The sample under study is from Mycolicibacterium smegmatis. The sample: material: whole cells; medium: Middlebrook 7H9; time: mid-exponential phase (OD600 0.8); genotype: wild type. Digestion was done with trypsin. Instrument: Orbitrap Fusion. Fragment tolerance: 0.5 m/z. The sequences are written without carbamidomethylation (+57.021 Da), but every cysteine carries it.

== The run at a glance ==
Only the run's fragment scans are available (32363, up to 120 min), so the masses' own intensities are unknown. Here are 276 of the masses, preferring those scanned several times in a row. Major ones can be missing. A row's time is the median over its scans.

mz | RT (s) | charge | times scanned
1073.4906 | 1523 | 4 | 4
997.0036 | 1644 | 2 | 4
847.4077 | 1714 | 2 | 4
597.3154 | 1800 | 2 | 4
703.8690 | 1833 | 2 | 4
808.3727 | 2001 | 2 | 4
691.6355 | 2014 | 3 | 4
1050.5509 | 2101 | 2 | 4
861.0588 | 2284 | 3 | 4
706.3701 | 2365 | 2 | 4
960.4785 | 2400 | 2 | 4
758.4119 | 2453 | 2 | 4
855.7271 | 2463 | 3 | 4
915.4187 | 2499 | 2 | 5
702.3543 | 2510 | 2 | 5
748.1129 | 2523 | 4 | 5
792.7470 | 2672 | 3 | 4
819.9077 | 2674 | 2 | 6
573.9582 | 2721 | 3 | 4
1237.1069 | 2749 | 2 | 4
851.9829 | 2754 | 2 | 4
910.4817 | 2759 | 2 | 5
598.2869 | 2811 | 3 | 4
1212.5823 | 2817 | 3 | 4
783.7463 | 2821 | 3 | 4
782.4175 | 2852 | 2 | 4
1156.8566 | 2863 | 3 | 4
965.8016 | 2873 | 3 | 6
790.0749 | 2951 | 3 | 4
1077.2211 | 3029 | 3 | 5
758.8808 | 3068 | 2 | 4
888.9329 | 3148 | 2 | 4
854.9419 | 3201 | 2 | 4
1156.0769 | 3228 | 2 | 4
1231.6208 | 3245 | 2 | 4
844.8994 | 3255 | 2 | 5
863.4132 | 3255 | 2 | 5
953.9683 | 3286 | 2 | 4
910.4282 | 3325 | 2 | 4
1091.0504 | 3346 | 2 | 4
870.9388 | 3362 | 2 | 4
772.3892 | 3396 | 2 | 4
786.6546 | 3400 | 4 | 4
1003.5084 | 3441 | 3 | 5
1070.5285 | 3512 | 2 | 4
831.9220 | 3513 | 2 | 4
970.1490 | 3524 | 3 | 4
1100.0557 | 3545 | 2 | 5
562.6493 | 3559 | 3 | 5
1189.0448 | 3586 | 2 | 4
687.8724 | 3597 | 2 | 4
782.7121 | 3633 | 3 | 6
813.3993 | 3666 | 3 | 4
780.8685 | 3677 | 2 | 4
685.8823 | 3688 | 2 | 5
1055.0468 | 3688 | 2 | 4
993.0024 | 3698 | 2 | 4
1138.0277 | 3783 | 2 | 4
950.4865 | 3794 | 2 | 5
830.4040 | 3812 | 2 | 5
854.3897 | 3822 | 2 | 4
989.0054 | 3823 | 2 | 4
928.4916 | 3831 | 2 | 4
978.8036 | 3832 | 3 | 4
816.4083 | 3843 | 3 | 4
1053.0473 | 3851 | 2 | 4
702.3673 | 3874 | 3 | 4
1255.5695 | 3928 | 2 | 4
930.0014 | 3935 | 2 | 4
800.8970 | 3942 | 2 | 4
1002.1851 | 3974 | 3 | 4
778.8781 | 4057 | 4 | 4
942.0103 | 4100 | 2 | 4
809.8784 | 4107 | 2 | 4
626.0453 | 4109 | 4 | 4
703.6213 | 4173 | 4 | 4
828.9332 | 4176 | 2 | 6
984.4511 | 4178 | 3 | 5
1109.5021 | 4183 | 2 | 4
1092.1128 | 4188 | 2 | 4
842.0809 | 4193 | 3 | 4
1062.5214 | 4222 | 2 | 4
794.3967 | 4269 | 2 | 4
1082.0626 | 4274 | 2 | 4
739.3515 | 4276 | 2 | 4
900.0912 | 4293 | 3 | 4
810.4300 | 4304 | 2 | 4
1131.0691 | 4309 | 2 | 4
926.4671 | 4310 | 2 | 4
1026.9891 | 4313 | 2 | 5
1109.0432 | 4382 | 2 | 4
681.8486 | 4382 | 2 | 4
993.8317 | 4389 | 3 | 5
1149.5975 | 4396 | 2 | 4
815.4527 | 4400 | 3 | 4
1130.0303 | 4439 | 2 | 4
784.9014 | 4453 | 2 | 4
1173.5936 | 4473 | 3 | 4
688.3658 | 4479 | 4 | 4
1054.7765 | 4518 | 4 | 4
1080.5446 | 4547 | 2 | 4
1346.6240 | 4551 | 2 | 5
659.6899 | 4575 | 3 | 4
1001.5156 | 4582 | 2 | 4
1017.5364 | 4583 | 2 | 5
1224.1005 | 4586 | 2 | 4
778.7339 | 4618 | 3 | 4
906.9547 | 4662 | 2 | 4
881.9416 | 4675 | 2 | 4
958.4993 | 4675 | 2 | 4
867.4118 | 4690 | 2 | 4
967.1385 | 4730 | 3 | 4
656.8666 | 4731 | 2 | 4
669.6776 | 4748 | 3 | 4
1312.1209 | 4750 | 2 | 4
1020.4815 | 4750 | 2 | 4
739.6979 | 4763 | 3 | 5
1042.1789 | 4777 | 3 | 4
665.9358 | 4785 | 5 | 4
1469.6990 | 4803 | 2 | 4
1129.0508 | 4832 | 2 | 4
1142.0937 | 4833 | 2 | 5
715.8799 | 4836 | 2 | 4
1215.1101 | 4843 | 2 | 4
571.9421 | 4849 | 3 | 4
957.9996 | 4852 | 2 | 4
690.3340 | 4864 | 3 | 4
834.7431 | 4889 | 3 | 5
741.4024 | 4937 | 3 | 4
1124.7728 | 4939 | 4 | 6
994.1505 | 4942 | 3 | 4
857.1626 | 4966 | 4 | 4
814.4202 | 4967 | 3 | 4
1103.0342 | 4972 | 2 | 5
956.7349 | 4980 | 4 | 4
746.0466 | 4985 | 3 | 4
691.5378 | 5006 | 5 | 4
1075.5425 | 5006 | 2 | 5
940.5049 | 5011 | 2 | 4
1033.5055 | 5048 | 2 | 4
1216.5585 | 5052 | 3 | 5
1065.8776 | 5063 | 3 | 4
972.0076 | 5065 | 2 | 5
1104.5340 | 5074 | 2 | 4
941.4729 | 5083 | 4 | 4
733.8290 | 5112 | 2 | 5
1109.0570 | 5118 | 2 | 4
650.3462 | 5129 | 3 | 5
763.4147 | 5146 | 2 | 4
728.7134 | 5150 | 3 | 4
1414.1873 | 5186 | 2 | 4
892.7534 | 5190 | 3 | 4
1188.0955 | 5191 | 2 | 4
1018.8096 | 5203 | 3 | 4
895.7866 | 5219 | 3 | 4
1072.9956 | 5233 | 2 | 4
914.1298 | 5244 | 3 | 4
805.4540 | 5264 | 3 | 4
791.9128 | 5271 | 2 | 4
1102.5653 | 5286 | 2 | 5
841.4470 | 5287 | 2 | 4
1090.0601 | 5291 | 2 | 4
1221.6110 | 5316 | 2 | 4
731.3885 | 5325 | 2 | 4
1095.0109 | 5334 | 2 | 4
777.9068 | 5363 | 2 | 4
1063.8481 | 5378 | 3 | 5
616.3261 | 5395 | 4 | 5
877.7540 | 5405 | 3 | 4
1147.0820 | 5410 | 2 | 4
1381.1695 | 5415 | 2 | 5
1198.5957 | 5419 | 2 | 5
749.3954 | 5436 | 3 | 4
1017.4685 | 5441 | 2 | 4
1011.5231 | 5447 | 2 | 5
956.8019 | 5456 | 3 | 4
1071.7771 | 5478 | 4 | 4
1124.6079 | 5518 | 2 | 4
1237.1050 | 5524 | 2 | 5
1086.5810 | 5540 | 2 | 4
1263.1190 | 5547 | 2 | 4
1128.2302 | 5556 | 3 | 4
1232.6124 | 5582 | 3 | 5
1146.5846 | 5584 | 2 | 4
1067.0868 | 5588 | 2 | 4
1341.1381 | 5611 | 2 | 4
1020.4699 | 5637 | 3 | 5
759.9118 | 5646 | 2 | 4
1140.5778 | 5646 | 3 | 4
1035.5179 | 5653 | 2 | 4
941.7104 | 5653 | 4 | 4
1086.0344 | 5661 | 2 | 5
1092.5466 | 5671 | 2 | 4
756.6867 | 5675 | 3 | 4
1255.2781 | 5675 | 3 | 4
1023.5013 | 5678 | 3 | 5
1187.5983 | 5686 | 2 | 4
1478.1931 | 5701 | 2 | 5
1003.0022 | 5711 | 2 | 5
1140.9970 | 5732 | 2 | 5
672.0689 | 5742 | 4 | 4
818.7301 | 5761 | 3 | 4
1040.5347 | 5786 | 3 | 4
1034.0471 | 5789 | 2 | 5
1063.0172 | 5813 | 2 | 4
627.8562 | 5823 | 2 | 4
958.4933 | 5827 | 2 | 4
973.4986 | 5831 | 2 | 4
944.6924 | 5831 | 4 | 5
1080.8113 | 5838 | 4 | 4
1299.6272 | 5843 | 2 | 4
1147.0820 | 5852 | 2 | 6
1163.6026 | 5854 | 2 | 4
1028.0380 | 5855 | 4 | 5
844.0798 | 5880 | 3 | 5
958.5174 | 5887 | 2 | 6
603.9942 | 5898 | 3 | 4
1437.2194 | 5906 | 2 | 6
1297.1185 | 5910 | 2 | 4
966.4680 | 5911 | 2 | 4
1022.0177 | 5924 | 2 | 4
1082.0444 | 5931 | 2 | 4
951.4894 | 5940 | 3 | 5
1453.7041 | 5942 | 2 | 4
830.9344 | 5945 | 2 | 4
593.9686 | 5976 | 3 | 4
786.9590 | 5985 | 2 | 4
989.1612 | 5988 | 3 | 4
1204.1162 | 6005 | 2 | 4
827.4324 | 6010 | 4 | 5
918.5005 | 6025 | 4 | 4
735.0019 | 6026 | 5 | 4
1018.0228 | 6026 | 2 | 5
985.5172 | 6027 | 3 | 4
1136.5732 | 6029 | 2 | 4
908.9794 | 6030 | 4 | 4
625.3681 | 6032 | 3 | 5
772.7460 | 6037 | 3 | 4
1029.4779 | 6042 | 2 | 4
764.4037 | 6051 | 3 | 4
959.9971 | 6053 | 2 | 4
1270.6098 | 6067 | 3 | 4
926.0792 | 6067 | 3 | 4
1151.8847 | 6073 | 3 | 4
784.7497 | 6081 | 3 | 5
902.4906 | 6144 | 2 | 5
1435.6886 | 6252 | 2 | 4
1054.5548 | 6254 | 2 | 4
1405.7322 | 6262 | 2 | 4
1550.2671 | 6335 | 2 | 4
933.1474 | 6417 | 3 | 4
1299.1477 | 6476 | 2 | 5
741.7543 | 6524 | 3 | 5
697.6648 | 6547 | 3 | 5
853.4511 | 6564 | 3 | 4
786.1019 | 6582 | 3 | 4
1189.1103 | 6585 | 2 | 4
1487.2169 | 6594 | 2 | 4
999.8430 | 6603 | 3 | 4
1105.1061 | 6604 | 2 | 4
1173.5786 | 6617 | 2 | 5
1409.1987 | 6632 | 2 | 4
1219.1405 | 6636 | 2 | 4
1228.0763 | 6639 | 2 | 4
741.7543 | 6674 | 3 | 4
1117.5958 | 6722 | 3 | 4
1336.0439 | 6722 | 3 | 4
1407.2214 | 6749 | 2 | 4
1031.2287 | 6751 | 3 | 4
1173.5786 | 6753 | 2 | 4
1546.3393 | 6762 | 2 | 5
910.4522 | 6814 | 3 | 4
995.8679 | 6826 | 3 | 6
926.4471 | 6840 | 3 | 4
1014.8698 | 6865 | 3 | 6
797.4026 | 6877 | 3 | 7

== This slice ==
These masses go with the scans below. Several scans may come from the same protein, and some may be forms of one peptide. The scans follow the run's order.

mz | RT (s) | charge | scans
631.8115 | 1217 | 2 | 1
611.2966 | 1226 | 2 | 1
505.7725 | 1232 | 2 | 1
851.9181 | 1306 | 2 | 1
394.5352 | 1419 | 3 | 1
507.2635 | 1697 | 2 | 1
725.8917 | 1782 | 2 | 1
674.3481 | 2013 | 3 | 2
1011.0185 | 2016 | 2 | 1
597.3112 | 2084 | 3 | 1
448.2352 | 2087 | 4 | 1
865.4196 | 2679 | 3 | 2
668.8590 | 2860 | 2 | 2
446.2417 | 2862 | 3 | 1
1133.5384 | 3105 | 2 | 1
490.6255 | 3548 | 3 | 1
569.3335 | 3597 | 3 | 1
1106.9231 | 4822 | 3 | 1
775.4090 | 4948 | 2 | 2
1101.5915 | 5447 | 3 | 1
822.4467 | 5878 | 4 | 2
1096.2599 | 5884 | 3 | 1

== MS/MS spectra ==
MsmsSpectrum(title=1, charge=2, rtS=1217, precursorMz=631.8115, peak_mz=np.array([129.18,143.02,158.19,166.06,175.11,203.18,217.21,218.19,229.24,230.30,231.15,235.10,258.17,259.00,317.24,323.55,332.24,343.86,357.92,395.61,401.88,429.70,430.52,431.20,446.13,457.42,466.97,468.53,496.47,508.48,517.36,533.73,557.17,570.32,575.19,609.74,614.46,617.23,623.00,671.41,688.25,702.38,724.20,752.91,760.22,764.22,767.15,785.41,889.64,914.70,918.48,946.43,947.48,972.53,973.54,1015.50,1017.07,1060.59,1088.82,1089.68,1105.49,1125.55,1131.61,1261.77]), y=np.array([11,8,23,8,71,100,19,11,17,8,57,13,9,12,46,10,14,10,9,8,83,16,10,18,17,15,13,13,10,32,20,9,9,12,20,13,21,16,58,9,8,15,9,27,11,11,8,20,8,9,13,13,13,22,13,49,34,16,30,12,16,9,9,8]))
ID: MVTEAREEAAR - confident, 99%
From: Cell division initiation protein (MSMEG_2416, A0QV18)
Assignments: y1 at 175.11 | a2 at 203.18 | b2 at 231.15 | y3 at 317.24 | b3 at 332.24 | y7^2 at 401.88 | y4 at 446.13 | y5-H2O or y10-H2O^2 at 557.17 | y5 at 575.19 | precursor-H2O^2 at 623.00 | b6-NH3 at 671.41 | b6 at 688.25 | y7-NH3 at 785.41 | b8 at 946.43 | y9-NH3 at 1015.50 | y10 at 1131.61

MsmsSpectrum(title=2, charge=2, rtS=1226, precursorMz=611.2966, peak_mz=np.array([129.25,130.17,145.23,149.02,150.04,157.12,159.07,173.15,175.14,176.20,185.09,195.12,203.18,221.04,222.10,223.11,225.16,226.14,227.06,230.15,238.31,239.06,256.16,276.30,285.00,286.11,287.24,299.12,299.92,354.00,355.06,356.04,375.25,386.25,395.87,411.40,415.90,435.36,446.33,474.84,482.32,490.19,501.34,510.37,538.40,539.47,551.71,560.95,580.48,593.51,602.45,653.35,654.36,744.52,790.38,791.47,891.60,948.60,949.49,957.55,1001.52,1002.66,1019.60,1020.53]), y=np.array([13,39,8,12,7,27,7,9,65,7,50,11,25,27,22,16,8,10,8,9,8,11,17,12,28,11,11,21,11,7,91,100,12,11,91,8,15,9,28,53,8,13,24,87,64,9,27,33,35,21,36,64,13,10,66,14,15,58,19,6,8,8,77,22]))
ID: TTAGTHDYVTR - confident, 99%
From: Cell division initiation protein (MSMEG_2416, A0QV18)
Assignments: y1-H2O at 157.12 | y1 or a2 at 175.14 | b2-H2O at 185.09 | b2 at 203.18 | b3-H2O at 256.16 | y2 at 276.30 | y3 at 375.25 | y6^2 at 395.87 | y7^2 at 446.33 | y8^2 at 474.84 | y9^2 at 510.37 | y4 at 538.40 | y4 13C at 539.47 | y10^2 at 560.95 | precursor-H2O^2 at 602.45 | y5 at 653.35 | y5 13C at 654.36 | y6 at 790.38 | y6 13C at 791.47 | y7 at 891.60 | y8 at 948.60 | y8 13C at 949.49 | y9-H2O at 1001.52 | y9 at 1019.60 | y9 13C at 1020.53

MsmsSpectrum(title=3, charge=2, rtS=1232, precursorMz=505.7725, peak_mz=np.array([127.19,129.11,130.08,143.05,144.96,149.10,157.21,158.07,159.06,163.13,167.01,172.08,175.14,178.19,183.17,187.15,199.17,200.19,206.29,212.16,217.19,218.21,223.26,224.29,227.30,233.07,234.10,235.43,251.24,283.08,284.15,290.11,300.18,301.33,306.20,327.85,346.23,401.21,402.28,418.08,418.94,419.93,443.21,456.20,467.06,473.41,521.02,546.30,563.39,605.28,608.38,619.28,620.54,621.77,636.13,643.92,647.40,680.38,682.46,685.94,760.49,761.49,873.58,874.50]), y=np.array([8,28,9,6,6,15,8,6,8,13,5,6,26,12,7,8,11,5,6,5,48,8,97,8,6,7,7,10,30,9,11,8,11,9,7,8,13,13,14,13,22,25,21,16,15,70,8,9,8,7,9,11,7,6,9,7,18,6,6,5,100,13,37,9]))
ID: HILTENQR - confident, 99%
From: Galactokinase (galK, I7GBX6)
Assignments: y1-H2O at 157.21 | y1 at 175.14 | a2 at 223.26 | b2 at 251.24 | b3-H2O at 346.23 | b7^2 at 418.94 | y4 at 546.30 | y5 at 647.40 | y6 at 760.49 | y6 13C at 761.49 | y7 at 873.58 | y7 13C at 874.50

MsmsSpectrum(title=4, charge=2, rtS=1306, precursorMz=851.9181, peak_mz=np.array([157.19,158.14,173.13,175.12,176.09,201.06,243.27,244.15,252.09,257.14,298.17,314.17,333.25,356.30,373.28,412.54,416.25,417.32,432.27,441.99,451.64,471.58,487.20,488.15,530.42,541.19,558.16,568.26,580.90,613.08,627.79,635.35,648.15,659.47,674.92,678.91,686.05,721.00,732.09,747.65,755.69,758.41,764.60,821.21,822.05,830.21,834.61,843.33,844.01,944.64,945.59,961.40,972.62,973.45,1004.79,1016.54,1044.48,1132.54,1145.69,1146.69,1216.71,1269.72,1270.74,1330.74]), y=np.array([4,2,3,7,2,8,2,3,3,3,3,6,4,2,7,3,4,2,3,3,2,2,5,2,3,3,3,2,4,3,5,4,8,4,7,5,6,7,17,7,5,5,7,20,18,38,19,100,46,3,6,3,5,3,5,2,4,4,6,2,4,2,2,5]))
ID: RSENATVTLCHTGTR - confident, 99%
From: Bifunctional protein FolD (folD, A0QSY5)
Assignments: y1-H2O at 157.19 | y1 at 175.12 | b2 at 244.15 | y3 at 333.25 | b3-NH3 at 356.30 | b3 at 373.28 | y4-H2O at 416.25 | a5 at 530.42 | b6 at 659.47 | b7 at 758.41 | precursor-H2O^2 at 843.33 | a9 at 944.64 | y8 at 945.59 | b9 at 972.62 | b9 13C at 973.45 | b10 at 1132.54 | y10 at 1145.69 | y10 13C at 1146.69 | y11 at 1216.71 | b11 at 1269.72 | b11 13C at 1270.74 | y12 at 1330.74

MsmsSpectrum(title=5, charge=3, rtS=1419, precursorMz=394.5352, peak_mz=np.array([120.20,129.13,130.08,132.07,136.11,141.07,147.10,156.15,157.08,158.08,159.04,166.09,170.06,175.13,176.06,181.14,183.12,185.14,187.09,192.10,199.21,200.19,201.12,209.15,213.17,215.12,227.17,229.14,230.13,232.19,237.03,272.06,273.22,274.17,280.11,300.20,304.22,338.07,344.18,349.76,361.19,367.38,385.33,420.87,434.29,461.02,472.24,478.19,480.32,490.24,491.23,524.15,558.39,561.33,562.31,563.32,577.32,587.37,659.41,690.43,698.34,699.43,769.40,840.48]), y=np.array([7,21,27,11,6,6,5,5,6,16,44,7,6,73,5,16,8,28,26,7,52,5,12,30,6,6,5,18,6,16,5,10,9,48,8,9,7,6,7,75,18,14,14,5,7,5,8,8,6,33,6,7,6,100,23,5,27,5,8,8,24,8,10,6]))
ID: LIDAAHAEADR - confident, 99%
From: Cell division initiation protein (MSMEG_2416, A0QV18)
Assignments: y1-H2O at 157.08 | y1-NH3 at 158.08 | y1 at 175.13 | y3^2 at 181.14 | a2 at 199.21 | b2-H2O at 209.15 | b2 at 227.17 | y2-H2O or y5-H2O^2 at 272.06 | y3-NH3 at 344.18 | y6^2 at 349.76 | y3 at 361.19 | y7^2 at 385.33 | y8^2 at 420.87 | y4-H2O at 472.24 | y9^2 at 478.19 | y4 at 490.24 | y4 13C at 491.23 | y5 at 561.33 | y5 13C at 562.31 | y6 at 698.34 | y6 13C at 699.43 | y7 at 769.40 | y8 at 840.48

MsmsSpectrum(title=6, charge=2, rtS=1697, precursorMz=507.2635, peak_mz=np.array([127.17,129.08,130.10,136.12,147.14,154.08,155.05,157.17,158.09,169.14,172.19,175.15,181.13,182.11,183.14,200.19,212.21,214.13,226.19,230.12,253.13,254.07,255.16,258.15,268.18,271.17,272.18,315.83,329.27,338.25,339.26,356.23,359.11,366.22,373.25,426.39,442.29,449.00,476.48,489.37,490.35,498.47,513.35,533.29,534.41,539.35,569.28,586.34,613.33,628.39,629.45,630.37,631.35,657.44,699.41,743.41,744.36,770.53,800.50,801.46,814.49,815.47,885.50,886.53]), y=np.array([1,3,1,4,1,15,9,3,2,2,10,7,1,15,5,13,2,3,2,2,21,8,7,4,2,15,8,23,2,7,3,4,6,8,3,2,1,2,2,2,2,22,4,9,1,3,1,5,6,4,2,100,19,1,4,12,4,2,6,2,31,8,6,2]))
ID: QAALPCTPR - confident, 99%
From: Bifunctional protein FolD (folD, A0QSY5)
Assignments: y1-H2O at 157.17 | a2 at 172.19 | y1 at 175.15 | b2-H2O at 182.11 | b2 at 200.19 | b3-H2O at 253.13 | b3 at 271.17 | y2 at 272.18 | y5^2 at 315.83 | b4-H2O at 366.22 | y3 at 373.25 | precursor-H2O^2 at 498.47 | y4 at 533.29 | y4 13C at 534.41 | y5 at 630.37 | y5 13C at 631.35 | y6 at 743.41 | y6 13C at 744.36 | y7 at 814.49 | y7 13C at 815.47 | y8 at 885.50 | y8 13C at 886.53

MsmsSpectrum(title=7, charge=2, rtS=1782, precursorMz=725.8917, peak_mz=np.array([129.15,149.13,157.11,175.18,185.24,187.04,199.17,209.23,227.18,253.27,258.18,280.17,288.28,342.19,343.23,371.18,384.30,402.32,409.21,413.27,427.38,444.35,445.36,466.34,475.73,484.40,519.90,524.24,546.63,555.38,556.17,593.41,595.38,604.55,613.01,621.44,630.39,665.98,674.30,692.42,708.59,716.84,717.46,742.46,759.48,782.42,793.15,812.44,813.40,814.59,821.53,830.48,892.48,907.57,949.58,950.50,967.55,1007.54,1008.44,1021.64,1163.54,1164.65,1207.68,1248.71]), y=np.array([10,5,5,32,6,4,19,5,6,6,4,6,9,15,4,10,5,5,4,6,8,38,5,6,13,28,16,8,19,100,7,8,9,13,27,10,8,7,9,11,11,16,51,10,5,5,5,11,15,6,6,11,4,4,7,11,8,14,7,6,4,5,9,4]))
Compared with scan 5, this peptide measures about 269.19 Da heavier. The peaks in common include scan 5's b2 and y1. Shifted by that mass, divided by the ion's charge: that scan's y3 to 630.39 (y5 here), y4 to 759.48 (y6 here), y5 to 830.48 (y7 here), y6 to 967.55 (y8 here), y7^2 to 519.90 (y9^2 here).
ID: LIDAAHAEADRLR - confident, 99%
From: Cell division initiation protein (MSMEG_2416, A0QV18)
Assignments: y1-H2O at 157.11 | y1 at 175.18 | a2 at 199.17 | b2-H2O at 209.23 | b2 at 227.18 | y2 at 288.28 | b3 at 342.19 | b4 at 413.27 | y3-NH3 at 427.38 | y3 at 444.35 | y3 13C at 445.36 | b5-H2O at 466.34 | b5 at 484.40 | y9^2 at 519.90 | y10^2 at 555.38 | a6 at 593.41 | y11^2 at 613.01 | b6 at 621.44 | y5 at 630.39 | b7 at 692.42 | precursor-H2O^2 at 716.84 | y6-NH3 at 742.46 | y6 at 759.48 | y7-H2O at 812.44 | y7-NH3 at 813.40 | y7-NH3 13C at 814.59 | b8 at 821.53 | y7 at 830.48 | b9 at 892.48 | y8-H2O at 949.58 | y8-NH3 at 950.50 | y8 at 967.55 | b10 at 1007.54 | b10 13C at 1008.44 | y9-NH3 at 1021.64 | b11 at 1163.54 | y11-NH3 at 1207.68 | a12 at 1248.71

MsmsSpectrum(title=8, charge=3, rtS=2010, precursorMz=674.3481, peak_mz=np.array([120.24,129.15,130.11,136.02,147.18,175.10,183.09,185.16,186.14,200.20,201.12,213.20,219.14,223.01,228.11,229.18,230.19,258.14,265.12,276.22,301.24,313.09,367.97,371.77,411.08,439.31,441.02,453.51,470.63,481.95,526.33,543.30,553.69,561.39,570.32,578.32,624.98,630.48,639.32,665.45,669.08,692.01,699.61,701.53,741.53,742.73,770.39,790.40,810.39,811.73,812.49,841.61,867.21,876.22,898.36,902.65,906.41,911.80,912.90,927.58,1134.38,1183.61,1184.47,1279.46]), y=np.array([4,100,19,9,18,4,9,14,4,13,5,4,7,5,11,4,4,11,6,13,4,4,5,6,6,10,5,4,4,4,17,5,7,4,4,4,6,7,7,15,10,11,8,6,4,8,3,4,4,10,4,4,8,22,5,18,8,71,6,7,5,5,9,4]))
ID: AKAEADRLIENGNISYEK - confident, 99%
From: Cell division initiation protein (MSMEG_2416, A0QV18)
Assignments: y1-H2O at 129.15 | y1 at 147.18 | b2-NH3 at 183.09 | b2 at 200.20 | y2-H2O at 258.14 | y2 at 276.22 | b7^2 at 371.77 | y3 at 439.31 | y4 at 526.33 | y5 at 639.32 | b13^2 at 692.01 | y7 at 810.39 | y14^2 at 811.73 | y15-H2O^2 at 867.21 | y15^2 at 876.22 | y16-H2O^2 at 902.65 | y8-H2O at 906.41 | y16^2 at 911.80

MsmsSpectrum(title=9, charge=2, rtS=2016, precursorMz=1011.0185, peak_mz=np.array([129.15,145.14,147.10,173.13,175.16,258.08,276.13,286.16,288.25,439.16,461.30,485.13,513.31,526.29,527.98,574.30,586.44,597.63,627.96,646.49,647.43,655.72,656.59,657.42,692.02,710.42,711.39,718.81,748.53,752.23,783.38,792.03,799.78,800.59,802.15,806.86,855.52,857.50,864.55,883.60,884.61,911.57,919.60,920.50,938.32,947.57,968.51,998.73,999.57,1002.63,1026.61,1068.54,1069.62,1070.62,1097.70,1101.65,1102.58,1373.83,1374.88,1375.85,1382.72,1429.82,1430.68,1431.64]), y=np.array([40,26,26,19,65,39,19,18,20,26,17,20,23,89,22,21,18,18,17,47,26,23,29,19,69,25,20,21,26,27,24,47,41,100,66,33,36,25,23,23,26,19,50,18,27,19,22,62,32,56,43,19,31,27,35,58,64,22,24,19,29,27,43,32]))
Same neutral mass as scan 8, in a different charge state and at about the same time. The peaks in common include scan 8's b13^2, y1, y2, y3, y4 and y16^2.
ID: AKAEADRLIENGNISYEK - confident, 99%
From: Cell division initiation protein (MSMEG_2416, A0QV18)
Assignments: y1-H2O at 129.15 | y1 at 147.10 | y2 at 276.13 | y3 at 439.16 | y4 at 526.29 | b6 at 586.44 | b13^2 at 692.02 | y12^2 at 718.81 | b14^2 at 748.53 | b15^2 at 792.03 | b8 at 855.52 | y16^2 at 911.57 | b9 at 968.51 | b10 at 1097.70 | b13 at 1382.72

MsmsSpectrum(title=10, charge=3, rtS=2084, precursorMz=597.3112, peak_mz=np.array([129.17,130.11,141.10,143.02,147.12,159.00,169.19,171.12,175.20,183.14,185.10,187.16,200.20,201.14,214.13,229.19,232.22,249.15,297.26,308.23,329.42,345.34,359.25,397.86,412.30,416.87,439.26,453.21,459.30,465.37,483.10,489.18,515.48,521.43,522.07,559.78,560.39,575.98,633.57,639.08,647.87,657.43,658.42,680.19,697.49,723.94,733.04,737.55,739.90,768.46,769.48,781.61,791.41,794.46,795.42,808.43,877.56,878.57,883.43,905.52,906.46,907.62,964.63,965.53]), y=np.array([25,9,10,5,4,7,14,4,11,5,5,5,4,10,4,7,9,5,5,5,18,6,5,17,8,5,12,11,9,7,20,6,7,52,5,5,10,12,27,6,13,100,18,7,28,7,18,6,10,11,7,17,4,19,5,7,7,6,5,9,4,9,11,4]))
ID: IDPAKDADGLHPTNLGR - confident, 99%
From: Bifunctional protein FolD (folD, A0QSY5)
Assignments: y1 at 175.20 | a2 at 201.14 | b2 at 229.19 | y2 at 232.22 | b3-H2O at 308.23 | y6^2 at 329.42 | y3 at 345.34 | y7^2 at 397.86 | y4 at 459.30 | y15^3 at 521.43 | y5 at 560.39 | y11^2 at 575.98 | y12^2 at 633.57 | y6 at 657.43 | y6 13C at 658.42 | y13^2 at 697.49 | y14^2 at 733.04 | y15^2 at 781.61 | y7 at 794.46 | y7 13C at 795.42 | b9 at 883.43 | y8 at 907.62 | y9 at 964.63 | y9 13C at 965.53

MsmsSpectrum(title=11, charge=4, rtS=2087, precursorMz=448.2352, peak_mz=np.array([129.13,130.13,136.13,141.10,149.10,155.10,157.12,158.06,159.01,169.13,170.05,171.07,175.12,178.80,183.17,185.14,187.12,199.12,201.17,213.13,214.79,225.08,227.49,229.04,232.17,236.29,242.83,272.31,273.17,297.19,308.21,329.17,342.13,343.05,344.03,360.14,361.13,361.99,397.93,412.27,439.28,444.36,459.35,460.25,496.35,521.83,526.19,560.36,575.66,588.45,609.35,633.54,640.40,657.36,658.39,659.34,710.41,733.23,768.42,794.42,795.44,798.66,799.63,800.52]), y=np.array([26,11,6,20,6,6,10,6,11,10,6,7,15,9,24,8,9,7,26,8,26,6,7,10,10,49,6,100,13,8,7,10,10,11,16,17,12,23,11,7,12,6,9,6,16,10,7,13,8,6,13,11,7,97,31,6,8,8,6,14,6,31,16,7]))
The same neutral mass as scan 10, in a different charge state and at about the same time. The peaks in common include scan 10's y5, y6, y6^2, y7, y7^2, y11^2, y12^2 and y14^2.
ID: IDPAKDADGLHPTNLGR - confident, 99%
From: Bifunctional protein FolD (folD, A0QSY5)
Assignments: y1-H2O at 157.12 | y1 at 175.12 | a2 at 201.17 | b2 at 229.04 | y2 at 232.17 | b3-H2O at 308.21 | y6^2 at 329.17 | y7^2 at 397.93 | y4 at 459.35 | y5 at 560.36 | y11^2 at 575.66 | y12^2 at 633.54 | y6 at 657.36 | y6 13C at 658.39 | y14^2 at 733.23 | y7 at 794.42 | y7 13C at 795.44

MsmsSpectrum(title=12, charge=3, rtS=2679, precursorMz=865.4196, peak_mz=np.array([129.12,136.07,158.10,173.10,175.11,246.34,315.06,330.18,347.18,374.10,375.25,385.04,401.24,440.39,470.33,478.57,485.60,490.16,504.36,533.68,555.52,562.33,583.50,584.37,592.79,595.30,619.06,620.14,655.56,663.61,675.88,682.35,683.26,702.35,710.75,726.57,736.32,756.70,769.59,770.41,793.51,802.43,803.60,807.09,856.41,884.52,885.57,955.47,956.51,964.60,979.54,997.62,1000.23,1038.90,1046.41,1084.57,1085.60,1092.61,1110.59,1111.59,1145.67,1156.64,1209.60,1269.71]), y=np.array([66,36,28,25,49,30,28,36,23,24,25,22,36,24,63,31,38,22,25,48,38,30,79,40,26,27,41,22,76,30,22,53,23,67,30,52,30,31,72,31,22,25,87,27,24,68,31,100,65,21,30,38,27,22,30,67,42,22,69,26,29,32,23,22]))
ID: EAKEHSESVISGANAEADSVLSHAR - confident, 99%
From: Cell division initiation protein (MSMEG_2416, A0QV18)
Assignments: y1-NH3 at 158.10 | a2 at 173.10 | y1 at 175.11 | y2 at 246.34 | b4-H2O at 440.39 | y4 at 470.33 | y9^2 at 478.57 | b15^3 at 504.36 | y16^3 at 533.68 | y5 at 583.50 | y5 13C at 584.37 | b5 at 595.30 | b13^2 at 663.61 | y6 or b6 at 682.35 | y7 at 769.59 | y7 13C at 770.41 | y8 at 884.52 | y8 13C at 885.57 | y9 at 955.47 | y9 13C at 956.51 | b9-H2O at 979.54 | b9 or b20-H2O^2 at 997.62 | y10 at 1084.57 | y10 13C at 1085.60 | b10-H2O at 1092.61 | b10 at 1110.59 | b10 13C at 1111.59 | y12 at 1269.71

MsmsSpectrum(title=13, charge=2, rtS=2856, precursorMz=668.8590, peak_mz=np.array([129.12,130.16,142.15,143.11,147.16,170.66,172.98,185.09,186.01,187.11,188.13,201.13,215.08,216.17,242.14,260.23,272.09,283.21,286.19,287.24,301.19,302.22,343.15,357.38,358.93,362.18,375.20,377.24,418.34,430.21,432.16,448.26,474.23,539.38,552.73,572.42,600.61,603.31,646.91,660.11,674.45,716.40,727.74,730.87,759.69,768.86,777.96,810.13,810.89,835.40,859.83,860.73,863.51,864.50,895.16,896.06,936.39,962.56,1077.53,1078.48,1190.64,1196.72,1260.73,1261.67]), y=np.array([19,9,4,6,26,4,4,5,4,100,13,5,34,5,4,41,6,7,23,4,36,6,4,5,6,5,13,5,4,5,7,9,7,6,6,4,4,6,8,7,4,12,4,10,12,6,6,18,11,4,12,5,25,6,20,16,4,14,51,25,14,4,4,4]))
ID: TTRDEIFVDLK - confident, 99%
From: Bifunctional protein FolD (folD, A0QSY5)
Assignments: y1-H2O at 129.12 | y1 at 147.16 | b2-H2O at 185.09 | y2-H2O at 242.14 | y2 at 260.23 | y3 at 375.20 | b5 at 603.31 | b6 at 716.40 | y7 at 863.51 | y7 13C at 864.50 | b8 at 962.56 | b9 at 1077.53 | b9 13C at 1078.48 | b10 at 1190.64

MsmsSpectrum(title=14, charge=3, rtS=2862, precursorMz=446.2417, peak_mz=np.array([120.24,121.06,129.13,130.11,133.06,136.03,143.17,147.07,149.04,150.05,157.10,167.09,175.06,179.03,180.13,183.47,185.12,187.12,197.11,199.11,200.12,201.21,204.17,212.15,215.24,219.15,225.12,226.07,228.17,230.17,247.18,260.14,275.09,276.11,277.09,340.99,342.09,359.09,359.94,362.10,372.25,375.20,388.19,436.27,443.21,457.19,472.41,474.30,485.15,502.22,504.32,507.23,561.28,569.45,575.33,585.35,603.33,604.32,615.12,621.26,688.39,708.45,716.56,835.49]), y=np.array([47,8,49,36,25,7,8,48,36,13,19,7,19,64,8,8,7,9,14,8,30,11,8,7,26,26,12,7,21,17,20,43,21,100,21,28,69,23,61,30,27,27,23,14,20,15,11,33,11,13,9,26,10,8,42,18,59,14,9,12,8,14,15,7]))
Same neutral mass as scan 13, in a different charge state and at about the same time. Recurring here: scan 13's b5, y1, y2 and y3.
ID: TTRDEIFVDLK - confident, 99%
From: Bifunctional protein FolD (folD, A0QSY5)
Assignments: imm. F at 120.24 | y1-H2O at 129.13 | y1 at 147.07 | a2 at 175.06 | b2-H2O at 185.12 | y2 at 260.14 | b3 or b6^2 at 359.09 | y3 at 375.20 | b4-NH3 or y4-NH3 at 457.19 | y4 at 474.30 | b5 at 603.33 | b5 13C at 604.32 | y5 at 621.26

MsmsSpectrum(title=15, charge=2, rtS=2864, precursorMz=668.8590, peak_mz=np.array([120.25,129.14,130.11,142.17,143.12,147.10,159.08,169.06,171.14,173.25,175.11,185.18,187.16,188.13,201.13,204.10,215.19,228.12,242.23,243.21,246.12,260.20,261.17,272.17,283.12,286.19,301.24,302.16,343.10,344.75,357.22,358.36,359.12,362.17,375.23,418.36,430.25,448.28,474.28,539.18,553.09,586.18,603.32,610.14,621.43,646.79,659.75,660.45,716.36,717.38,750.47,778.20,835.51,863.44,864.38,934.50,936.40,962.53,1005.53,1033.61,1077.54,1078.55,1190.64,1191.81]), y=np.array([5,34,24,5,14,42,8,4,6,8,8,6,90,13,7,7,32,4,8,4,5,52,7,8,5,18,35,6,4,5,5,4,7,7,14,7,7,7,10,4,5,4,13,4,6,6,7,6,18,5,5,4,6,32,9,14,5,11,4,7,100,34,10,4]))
Same precursor as scan 13 and at about the same time. Shared peaks include that scan's b5, b6, b8, b9, b10, y1, y2 and y3.
ID: TTRDEIFVDLK - confident, 99%
From: Bifunctional protein FolD (folD, A0QSY5)
Assignments: y1-H2O at 129.14 | y1 at 147.10 | a2 at 175.11 | b2-H2O at 185.18 | y2-H2O at 242.23 | y2 at 260.20 | y3-H2O at 357.22 | b3 at 359.12 | y3 at 375.23 | b4 or y4 at 474.28 | b5-NH3 at 586.18 | b5 at 603.32 | y5 at 621.43 | b6 at 716.36 | a7 at 835.51 | y7 or b7 at 863.44 | a8 at 934.50 | b8 at 962.53 | b9 at 1077.54 | b9 13C at 1078.55 | b10 at 1190.64 | b10 13C at 1191.81

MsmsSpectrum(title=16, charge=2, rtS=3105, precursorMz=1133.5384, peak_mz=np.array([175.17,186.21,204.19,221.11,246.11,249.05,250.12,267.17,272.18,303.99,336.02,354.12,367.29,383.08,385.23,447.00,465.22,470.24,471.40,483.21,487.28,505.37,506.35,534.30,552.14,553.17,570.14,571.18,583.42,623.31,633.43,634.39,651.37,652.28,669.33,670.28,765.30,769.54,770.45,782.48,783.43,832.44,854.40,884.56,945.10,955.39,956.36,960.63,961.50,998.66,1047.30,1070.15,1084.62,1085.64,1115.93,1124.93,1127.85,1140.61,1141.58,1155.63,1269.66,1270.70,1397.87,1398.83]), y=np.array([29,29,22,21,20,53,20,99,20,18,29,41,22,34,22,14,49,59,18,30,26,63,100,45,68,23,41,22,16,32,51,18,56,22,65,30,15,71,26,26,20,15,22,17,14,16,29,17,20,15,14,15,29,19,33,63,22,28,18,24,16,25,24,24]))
Relative to scan 12, this peptide measures about 328.17 Da lighter. The peaks in common include scan 12's y2, y4, y5, y7, y8, y9, y10 and y12. Shifted by that mass: scan 12's b5 to 267.17 (b2 here), b10 to 782.48 (b7 here).
ID: EHSESVISGANAEADSVLSHAR - confident, 99%
From: Cell division initiation protein (MSMEG_2416, A0QV18)
Assignments: y1 at 175.17 | y2 at 246.11 | b2-H2O at 249.05 | b2 at 267.17 | b3 at 354.12 | y3 at 383.08 | b4-H2O at 465.22 | y4 at 470.24 | y4 13C at 471.40 | b4 at 483.21 | b5-H2O at 552.14 | b5-H2O 13C at 553.17 | b5 at 570.14 | y5 at 583.42 | b6-H2O at 651.37 | b6-H2O 13C at 652.28 | b6 at 669.33 | b6 13C at 670.28 | y7 at 769.54 | y7 13C at 770.45 | b7 at 782.48 | y8 at 884.56 | y9 at 955.39 | y10 at 1084.62 | y10 13C at 1085.64 | precursor-H2O^2 at 1124.93 | y11 at 1155.63 | y12 at 1269.66

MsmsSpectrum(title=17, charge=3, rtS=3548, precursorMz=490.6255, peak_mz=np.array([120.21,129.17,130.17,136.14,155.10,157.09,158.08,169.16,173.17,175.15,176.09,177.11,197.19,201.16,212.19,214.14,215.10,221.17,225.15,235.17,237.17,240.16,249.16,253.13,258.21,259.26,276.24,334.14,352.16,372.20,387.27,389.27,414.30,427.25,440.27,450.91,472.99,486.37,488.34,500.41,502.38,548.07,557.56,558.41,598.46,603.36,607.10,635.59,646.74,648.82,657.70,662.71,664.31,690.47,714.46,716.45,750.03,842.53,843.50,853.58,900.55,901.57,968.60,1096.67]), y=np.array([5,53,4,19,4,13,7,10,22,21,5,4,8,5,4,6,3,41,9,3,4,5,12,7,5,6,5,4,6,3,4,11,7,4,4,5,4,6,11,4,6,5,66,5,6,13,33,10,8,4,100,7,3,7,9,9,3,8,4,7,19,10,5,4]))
ID: GVTVGRPMGLLLTR - confident, 99%
From: Bifunctional protein FolD (folD, A0QSY5)
Assignments: a2 at 129.17 | b2 at 157.09 | y1 at 175.15 | b3-H2O at 240.16 | y2 at 276.24 | b7^2 at 334.14 | y3 at 389.27 | b5 at 414.30 | y8^2 at 450.91 | y4 at 502.38 | y10^2 at 557.56 | y11^2 at 607.10 | y12^2 at 657.70 | y8 at 900.55 | y8 13C at 901.57 | b10 at 968.60 | y10-NH3 at 1096.67

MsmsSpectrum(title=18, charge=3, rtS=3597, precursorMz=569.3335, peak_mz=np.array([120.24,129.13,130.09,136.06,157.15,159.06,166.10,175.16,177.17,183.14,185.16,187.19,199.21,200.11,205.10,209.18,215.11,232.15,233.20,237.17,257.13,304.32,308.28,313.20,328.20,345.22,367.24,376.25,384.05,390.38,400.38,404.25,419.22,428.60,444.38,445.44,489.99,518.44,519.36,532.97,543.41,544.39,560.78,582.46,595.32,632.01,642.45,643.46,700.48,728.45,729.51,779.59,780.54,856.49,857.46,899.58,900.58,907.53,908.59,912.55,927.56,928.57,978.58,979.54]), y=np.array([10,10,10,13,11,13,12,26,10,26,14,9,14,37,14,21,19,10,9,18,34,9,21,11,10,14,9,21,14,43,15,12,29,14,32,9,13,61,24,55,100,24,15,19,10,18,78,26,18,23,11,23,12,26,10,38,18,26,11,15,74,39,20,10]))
ID: RFDVPIAGAHVVVIGR - confident, 99%
From: Bifunctional protein FolD (folD, A0QSY5)
Assignments: imm. F at 120.24 | a1 at 129.13 | y1-H2O at 157.15 | y1 at 175.16 | y2-NH3 at 215.11 | y2 at 232.15 | b5^2 at 308.28 | y3-NH3 at 328.20 | y3 at 345.22 | y7^2 at 390.38 | b7^2 at 400.38 | b3 at 419.22 | y4 at 444.38 | y4 13C at 445.44 | y10^2 at 489.99 | b4 at 518.44 | b4 13C at 519.36 | b10^2 at 532.97 | y5 at 543.41 | y5 13C at 544.39 | b11^2 at 582.46 | b12^2 at 632.01 | y6 at 642.45 | y6 13C at 643.46 | a6 at 700.48 | b6 at 728.45 | b6 13C at 729.51 | y7 at 779.59 | y7 13C at 780.54 | b8 at 856.49 | b8 13C at 857.46 | y9 at 907.53 | y9 13C at 908.59 | b9 at 927.56 | b9 13C at 928.57 | y10 at 978.58 | y10 13C at 979.54

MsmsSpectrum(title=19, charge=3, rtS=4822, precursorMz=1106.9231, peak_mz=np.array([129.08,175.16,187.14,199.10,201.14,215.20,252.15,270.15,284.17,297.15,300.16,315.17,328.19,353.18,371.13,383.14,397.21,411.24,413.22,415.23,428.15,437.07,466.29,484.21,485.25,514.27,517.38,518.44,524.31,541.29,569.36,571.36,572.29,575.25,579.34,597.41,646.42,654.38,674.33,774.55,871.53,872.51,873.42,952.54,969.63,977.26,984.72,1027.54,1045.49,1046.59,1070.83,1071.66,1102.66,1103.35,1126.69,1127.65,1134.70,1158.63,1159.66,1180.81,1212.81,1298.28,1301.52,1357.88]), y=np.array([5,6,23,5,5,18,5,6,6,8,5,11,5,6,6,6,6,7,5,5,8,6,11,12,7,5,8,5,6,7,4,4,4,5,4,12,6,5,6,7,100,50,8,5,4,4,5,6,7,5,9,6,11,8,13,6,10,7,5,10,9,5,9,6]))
ID: QADIIIAAVGVPHM[Oxidation]VTADM[Oxidation]VKPGAAVVDVGVSR - fairly confident, 90%
From: Bifunctional protein FolD (folD, A0QSY5)
Assignments: y1 at 175.16 | b3-H2O at 297.15 | b3 at 315.17 | b4-NH3 at 411.24 | b4 at 428.15 | y5 at 517.38 | b5-NH3 at 524.31 | b5 at 541.29 | b6 at 654.38 | b10 at 952.54 | y12 at 1126.69 | y12 13C at 1127.65 | y22^2 at 1134.70 | y24^2 at 1212.81

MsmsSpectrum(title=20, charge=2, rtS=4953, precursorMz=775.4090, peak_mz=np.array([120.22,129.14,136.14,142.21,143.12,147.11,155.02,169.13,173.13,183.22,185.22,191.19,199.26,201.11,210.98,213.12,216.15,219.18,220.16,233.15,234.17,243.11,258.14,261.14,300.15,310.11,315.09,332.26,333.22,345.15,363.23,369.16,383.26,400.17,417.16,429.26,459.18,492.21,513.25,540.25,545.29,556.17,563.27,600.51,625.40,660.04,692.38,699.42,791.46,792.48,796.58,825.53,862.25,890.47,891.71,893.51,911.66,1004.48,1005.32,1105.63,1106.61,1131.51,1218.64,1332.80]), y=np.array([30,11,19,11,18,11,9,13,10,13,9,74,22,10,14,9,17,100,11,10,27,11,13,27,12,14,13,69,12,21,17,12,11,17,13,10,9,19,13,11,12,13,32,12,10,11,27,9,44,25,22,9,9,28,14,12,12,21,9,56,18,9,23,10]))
ID: AFLLTNVVEAEESK - confident, 99%
From: Bifunctional protein FolD (folD, A0QSY5)
Assignments: imm. F at 120.22 | y1-H2O at 129.14 | y1 at 147.11 | a2 at 191.19 | b2-H2O at 201.11 | y2-H2O at 216.15 | b2 at 219.18 | y2 at 234.17 | b3 at 332.26 | y3 at 363.23 | y4 at 492.21 | y5-H2O at 545.29 | y5 at 563.27 | y6 at 692.38 | y7 at 791.46 | y7 13C at 792.48 | y8 at 890.47 | y9 at 1004.48 | y9 13C at 1005.32 | y10 at 1105.63 | y10 13C at 1106.61 | y11 at 1218.64

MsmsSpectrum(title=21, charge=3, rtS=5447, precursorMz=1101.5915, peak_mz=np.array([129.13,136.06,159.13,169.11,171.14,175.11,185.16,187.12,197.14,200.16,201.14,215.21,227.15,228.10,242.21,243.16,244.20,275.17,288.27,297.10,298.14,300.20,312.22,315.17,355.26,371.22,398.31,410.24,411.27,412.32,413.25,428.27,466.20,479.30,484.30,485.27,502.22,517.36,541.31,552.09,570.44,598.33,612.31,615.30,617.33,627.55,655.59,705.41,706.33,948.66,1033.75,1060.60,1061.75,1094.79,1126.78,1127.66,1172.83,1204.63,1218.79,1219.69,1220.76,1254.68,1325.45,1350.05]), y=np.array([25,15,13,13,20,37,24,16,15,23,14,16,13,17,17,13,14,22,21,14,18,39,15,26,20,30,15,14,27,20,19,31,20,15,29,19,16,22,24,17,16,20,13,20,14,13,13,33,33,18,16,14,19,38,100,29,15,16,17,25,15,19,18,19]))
ID: QADIIIAAVGVPHM[Oxidation]VTADMVKPGAAVVDVGVSR - tentative, 50%; QADIIIAAVGVPHMVTADM[Oxidation]VKPGAAVVDVGVSR - tentative, 40%
From: Bifunctional protein FolD (folD, A0QSY5)
Assignments (best match): y1 at 175.11 | b2 at 200.16 | y2-H2O at 244.20 | b3-H2O at 297.10 | b3-NH3 at 298.14 | b3 at 315.17 | b4-H2O at 410.24 | b4-NH3 at 411.27 | b4 at 428.27 | y5 at 517.36 | b5 at 541.31 | y22^2 or y12 at 1126.78 | y24^2 at 1204.63 | y27^2 at 1325.45

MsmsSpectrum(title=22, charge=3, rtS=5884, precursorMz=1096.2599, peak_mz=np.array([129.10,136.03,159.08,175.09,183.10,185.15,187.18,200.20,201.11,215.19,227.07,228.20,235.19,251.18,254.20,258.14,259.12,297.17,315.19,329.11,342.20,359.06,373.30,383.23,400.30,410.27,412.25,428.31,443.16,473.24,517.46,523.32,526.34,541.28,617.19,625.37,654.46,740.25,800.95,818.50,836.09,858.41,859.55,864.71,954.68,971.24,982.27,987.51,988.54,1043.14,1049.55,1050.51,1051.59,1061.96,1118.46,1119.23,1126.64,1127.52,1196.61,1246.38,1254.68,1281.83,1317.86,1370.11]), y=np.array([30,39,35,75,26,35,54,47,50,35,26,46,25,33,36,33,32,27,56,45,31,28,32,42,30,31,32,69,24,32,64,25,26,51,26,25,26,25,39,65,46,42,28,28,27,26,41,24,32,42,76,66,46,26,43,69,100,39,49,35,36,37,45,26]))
Against scan 19, the neutral mass is about 31.99 Da lighter. Shared peaks include that scan's b3, b4, b5, b6, y1, y5 and y12. Moved by the same mass, divided by the ion's charge: that scan's y22^2 to 1118.46, y24^2 to 1196.61.
ID: QADIIIAAVGVPHMVTADMVKPGAAVVDVGVSR - fairly confident, 90%
From: Bifunctional protein FolD (folD, A0QSY5)
Assignments: y1 at 175.09 | b2-NH3 at 183.10 | b2 at 200.20 | b3-H2O at 297.17 | b3 at 315.19 | b4 at 428.31 | y5 at 517.46 | b5-H2O at 523.32 | b11^2 at 526.34 | b5 at 541.28 | b6 at 654.46 | y22-H2O^3 at 740.25 | y17^2 at 836.09 | y10-H2O at 954.68 | y22^2 at 1118.46 | y12 at 1126.64 | y12 13C at 1127.52 | y24^2 at 1196.61 | y25^2 at 1246.38 | y13 at 1254.68 | y26^2 at 1281.83

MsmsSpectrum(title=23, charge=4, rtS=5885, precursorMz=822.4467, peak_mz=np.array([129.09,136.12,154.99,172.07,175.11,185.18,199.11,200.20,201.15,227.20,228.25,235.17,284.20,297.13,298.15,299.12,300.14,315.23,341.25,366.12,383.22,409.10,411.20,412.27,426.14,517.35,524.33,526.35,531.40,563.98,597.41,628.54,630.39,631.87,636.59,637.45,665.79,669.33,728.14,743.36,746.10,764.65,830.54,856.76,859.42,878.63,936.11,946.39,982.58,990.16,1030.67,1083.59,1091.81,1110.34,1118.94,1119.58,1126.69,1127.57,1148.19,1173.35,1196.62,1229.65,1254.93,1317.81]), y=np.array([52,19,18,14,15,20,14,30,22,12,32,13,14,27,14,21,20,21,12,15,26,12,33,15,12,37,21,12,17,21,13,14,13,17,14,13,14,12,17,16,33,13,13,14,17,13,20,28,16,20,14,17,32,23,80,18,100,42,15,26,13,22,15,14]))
The same neutral mass as scan 22, at another charge and at about the same time. The peaks in common include scan 22's b2, b3, y1, y5, y12, y13, y22^2 and y24^2.
ID: QADIIIAAVGVPHMVTADMVKPGAAVVDVGVSR - fairly confident, 90%
From: Bifunctional protein FolD (folD, A0QSY5)
Assignments: y1 at 175.11 | b2 at 200.20 | b3-H2O at 297.13 | b3 at 315.23 | b4-NH3 at 411.20 | y5 at 517.35 | b5-NH3 at 524.33 | y12^2 at 563.98 | y22^3 at 746.10 | y8 at 830.54 | b9-NH3 or y27^3 at 878.63 | y19^2 at 936.11 | y22^2 at 1118.94 | y12 at 1126.69 | y12 13C at 1127.57 | y24^2 at 1196.62 | b25^2 at 1229.65 | y13 at 1254.93

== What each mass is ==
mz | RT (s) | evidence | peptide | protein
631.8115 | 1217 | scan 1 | MVTEAREEAAR | Cell division initiation protein (A0QV18)
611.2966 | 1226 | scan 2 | TTAGTHDYVTR | Cell division initiation protein (A0QV18)
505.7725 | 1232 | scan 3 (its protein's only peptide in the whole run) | HILTENQR | galK (rests on one peptide)
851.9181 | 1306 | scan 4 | RSENATVTLCHTGTR | folD
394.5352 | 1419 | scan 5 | LIDAAHAEADR | Cell division initiation protein (A0QV18)
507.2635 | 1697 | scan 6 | QAALPCTPR | folD
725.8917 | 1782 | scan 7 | LIDAAHAEADRLR | Cell division initiation protein (A0QV18)
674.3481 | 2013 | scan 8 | AKAEADRLIENGNISYEK | Cell division initiation protein (A0QV18)
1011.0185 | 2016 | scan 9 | AKAEADRLIENGNISYEK | Cell division initiation protein (A0QV18)
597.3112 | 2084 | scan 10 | IDPAKDADGLHPTNLGR | folD
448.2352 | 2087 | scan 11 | IDPAKDADGLHPTNLGR | folD
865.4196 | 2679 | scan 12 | EAKEHSESVISGANAEADSVLSHAR | Cell division initiation protein (A0QV18)
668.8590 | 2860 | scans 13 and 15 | TTRDEIFVDLK | folD
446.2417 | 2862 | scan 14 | TTRDEIFVDLK | folD
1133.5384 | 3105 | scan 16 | EHSESVISGANAEADSVLSHAR | Cell division initiation protein (A0QV18)
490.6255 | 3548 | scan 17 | GVTVGRPMGLLLTR | folD
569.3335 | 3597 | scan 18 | RFDVPIAGAHVVVIGR | folD
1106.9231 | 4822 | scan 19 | QADIIIAAVGVPHM[Oxidation]VTADM[Oxidation]VKPGAAVVDVGVSR | folD
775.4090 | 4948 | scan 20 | AFLLTNVVEAEESK | folD
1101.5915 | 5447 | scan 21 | QADIIIAAVGVPHM[Oxidation]VTADMVKPGAAVVDVGVSR (site uncertain) | folD
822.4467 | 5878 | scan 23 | QADIIIAAVGVPHMVTADMVKPGAAVVDVGVSR | folD
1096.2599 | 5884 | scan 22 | QADIIIAAVGVPHMVTADMVKPGAAVVDVGVSR | folD

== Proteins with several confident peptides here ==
- Scans 1, 2, 5, 7, 8, 9, 12 and 16: 7 peptides of Cell division initiation protein (MSMEG_2416, A0QV18). These scans cover residues 65-89, 117-127, 143-160, 189-201 and 235-245 of its 245 residues.
- Scans 4, 6, 10, 11, 13, 14, 15, 17, 18, 19, 20, 21, 22 and 23: 8 peptides of Bifunctional protein FolD (folD, A0QSY5). These scans cover residues 10-20, 113-129, 135-143, 151-195, 203-235 and 268-281 of its 283 residues.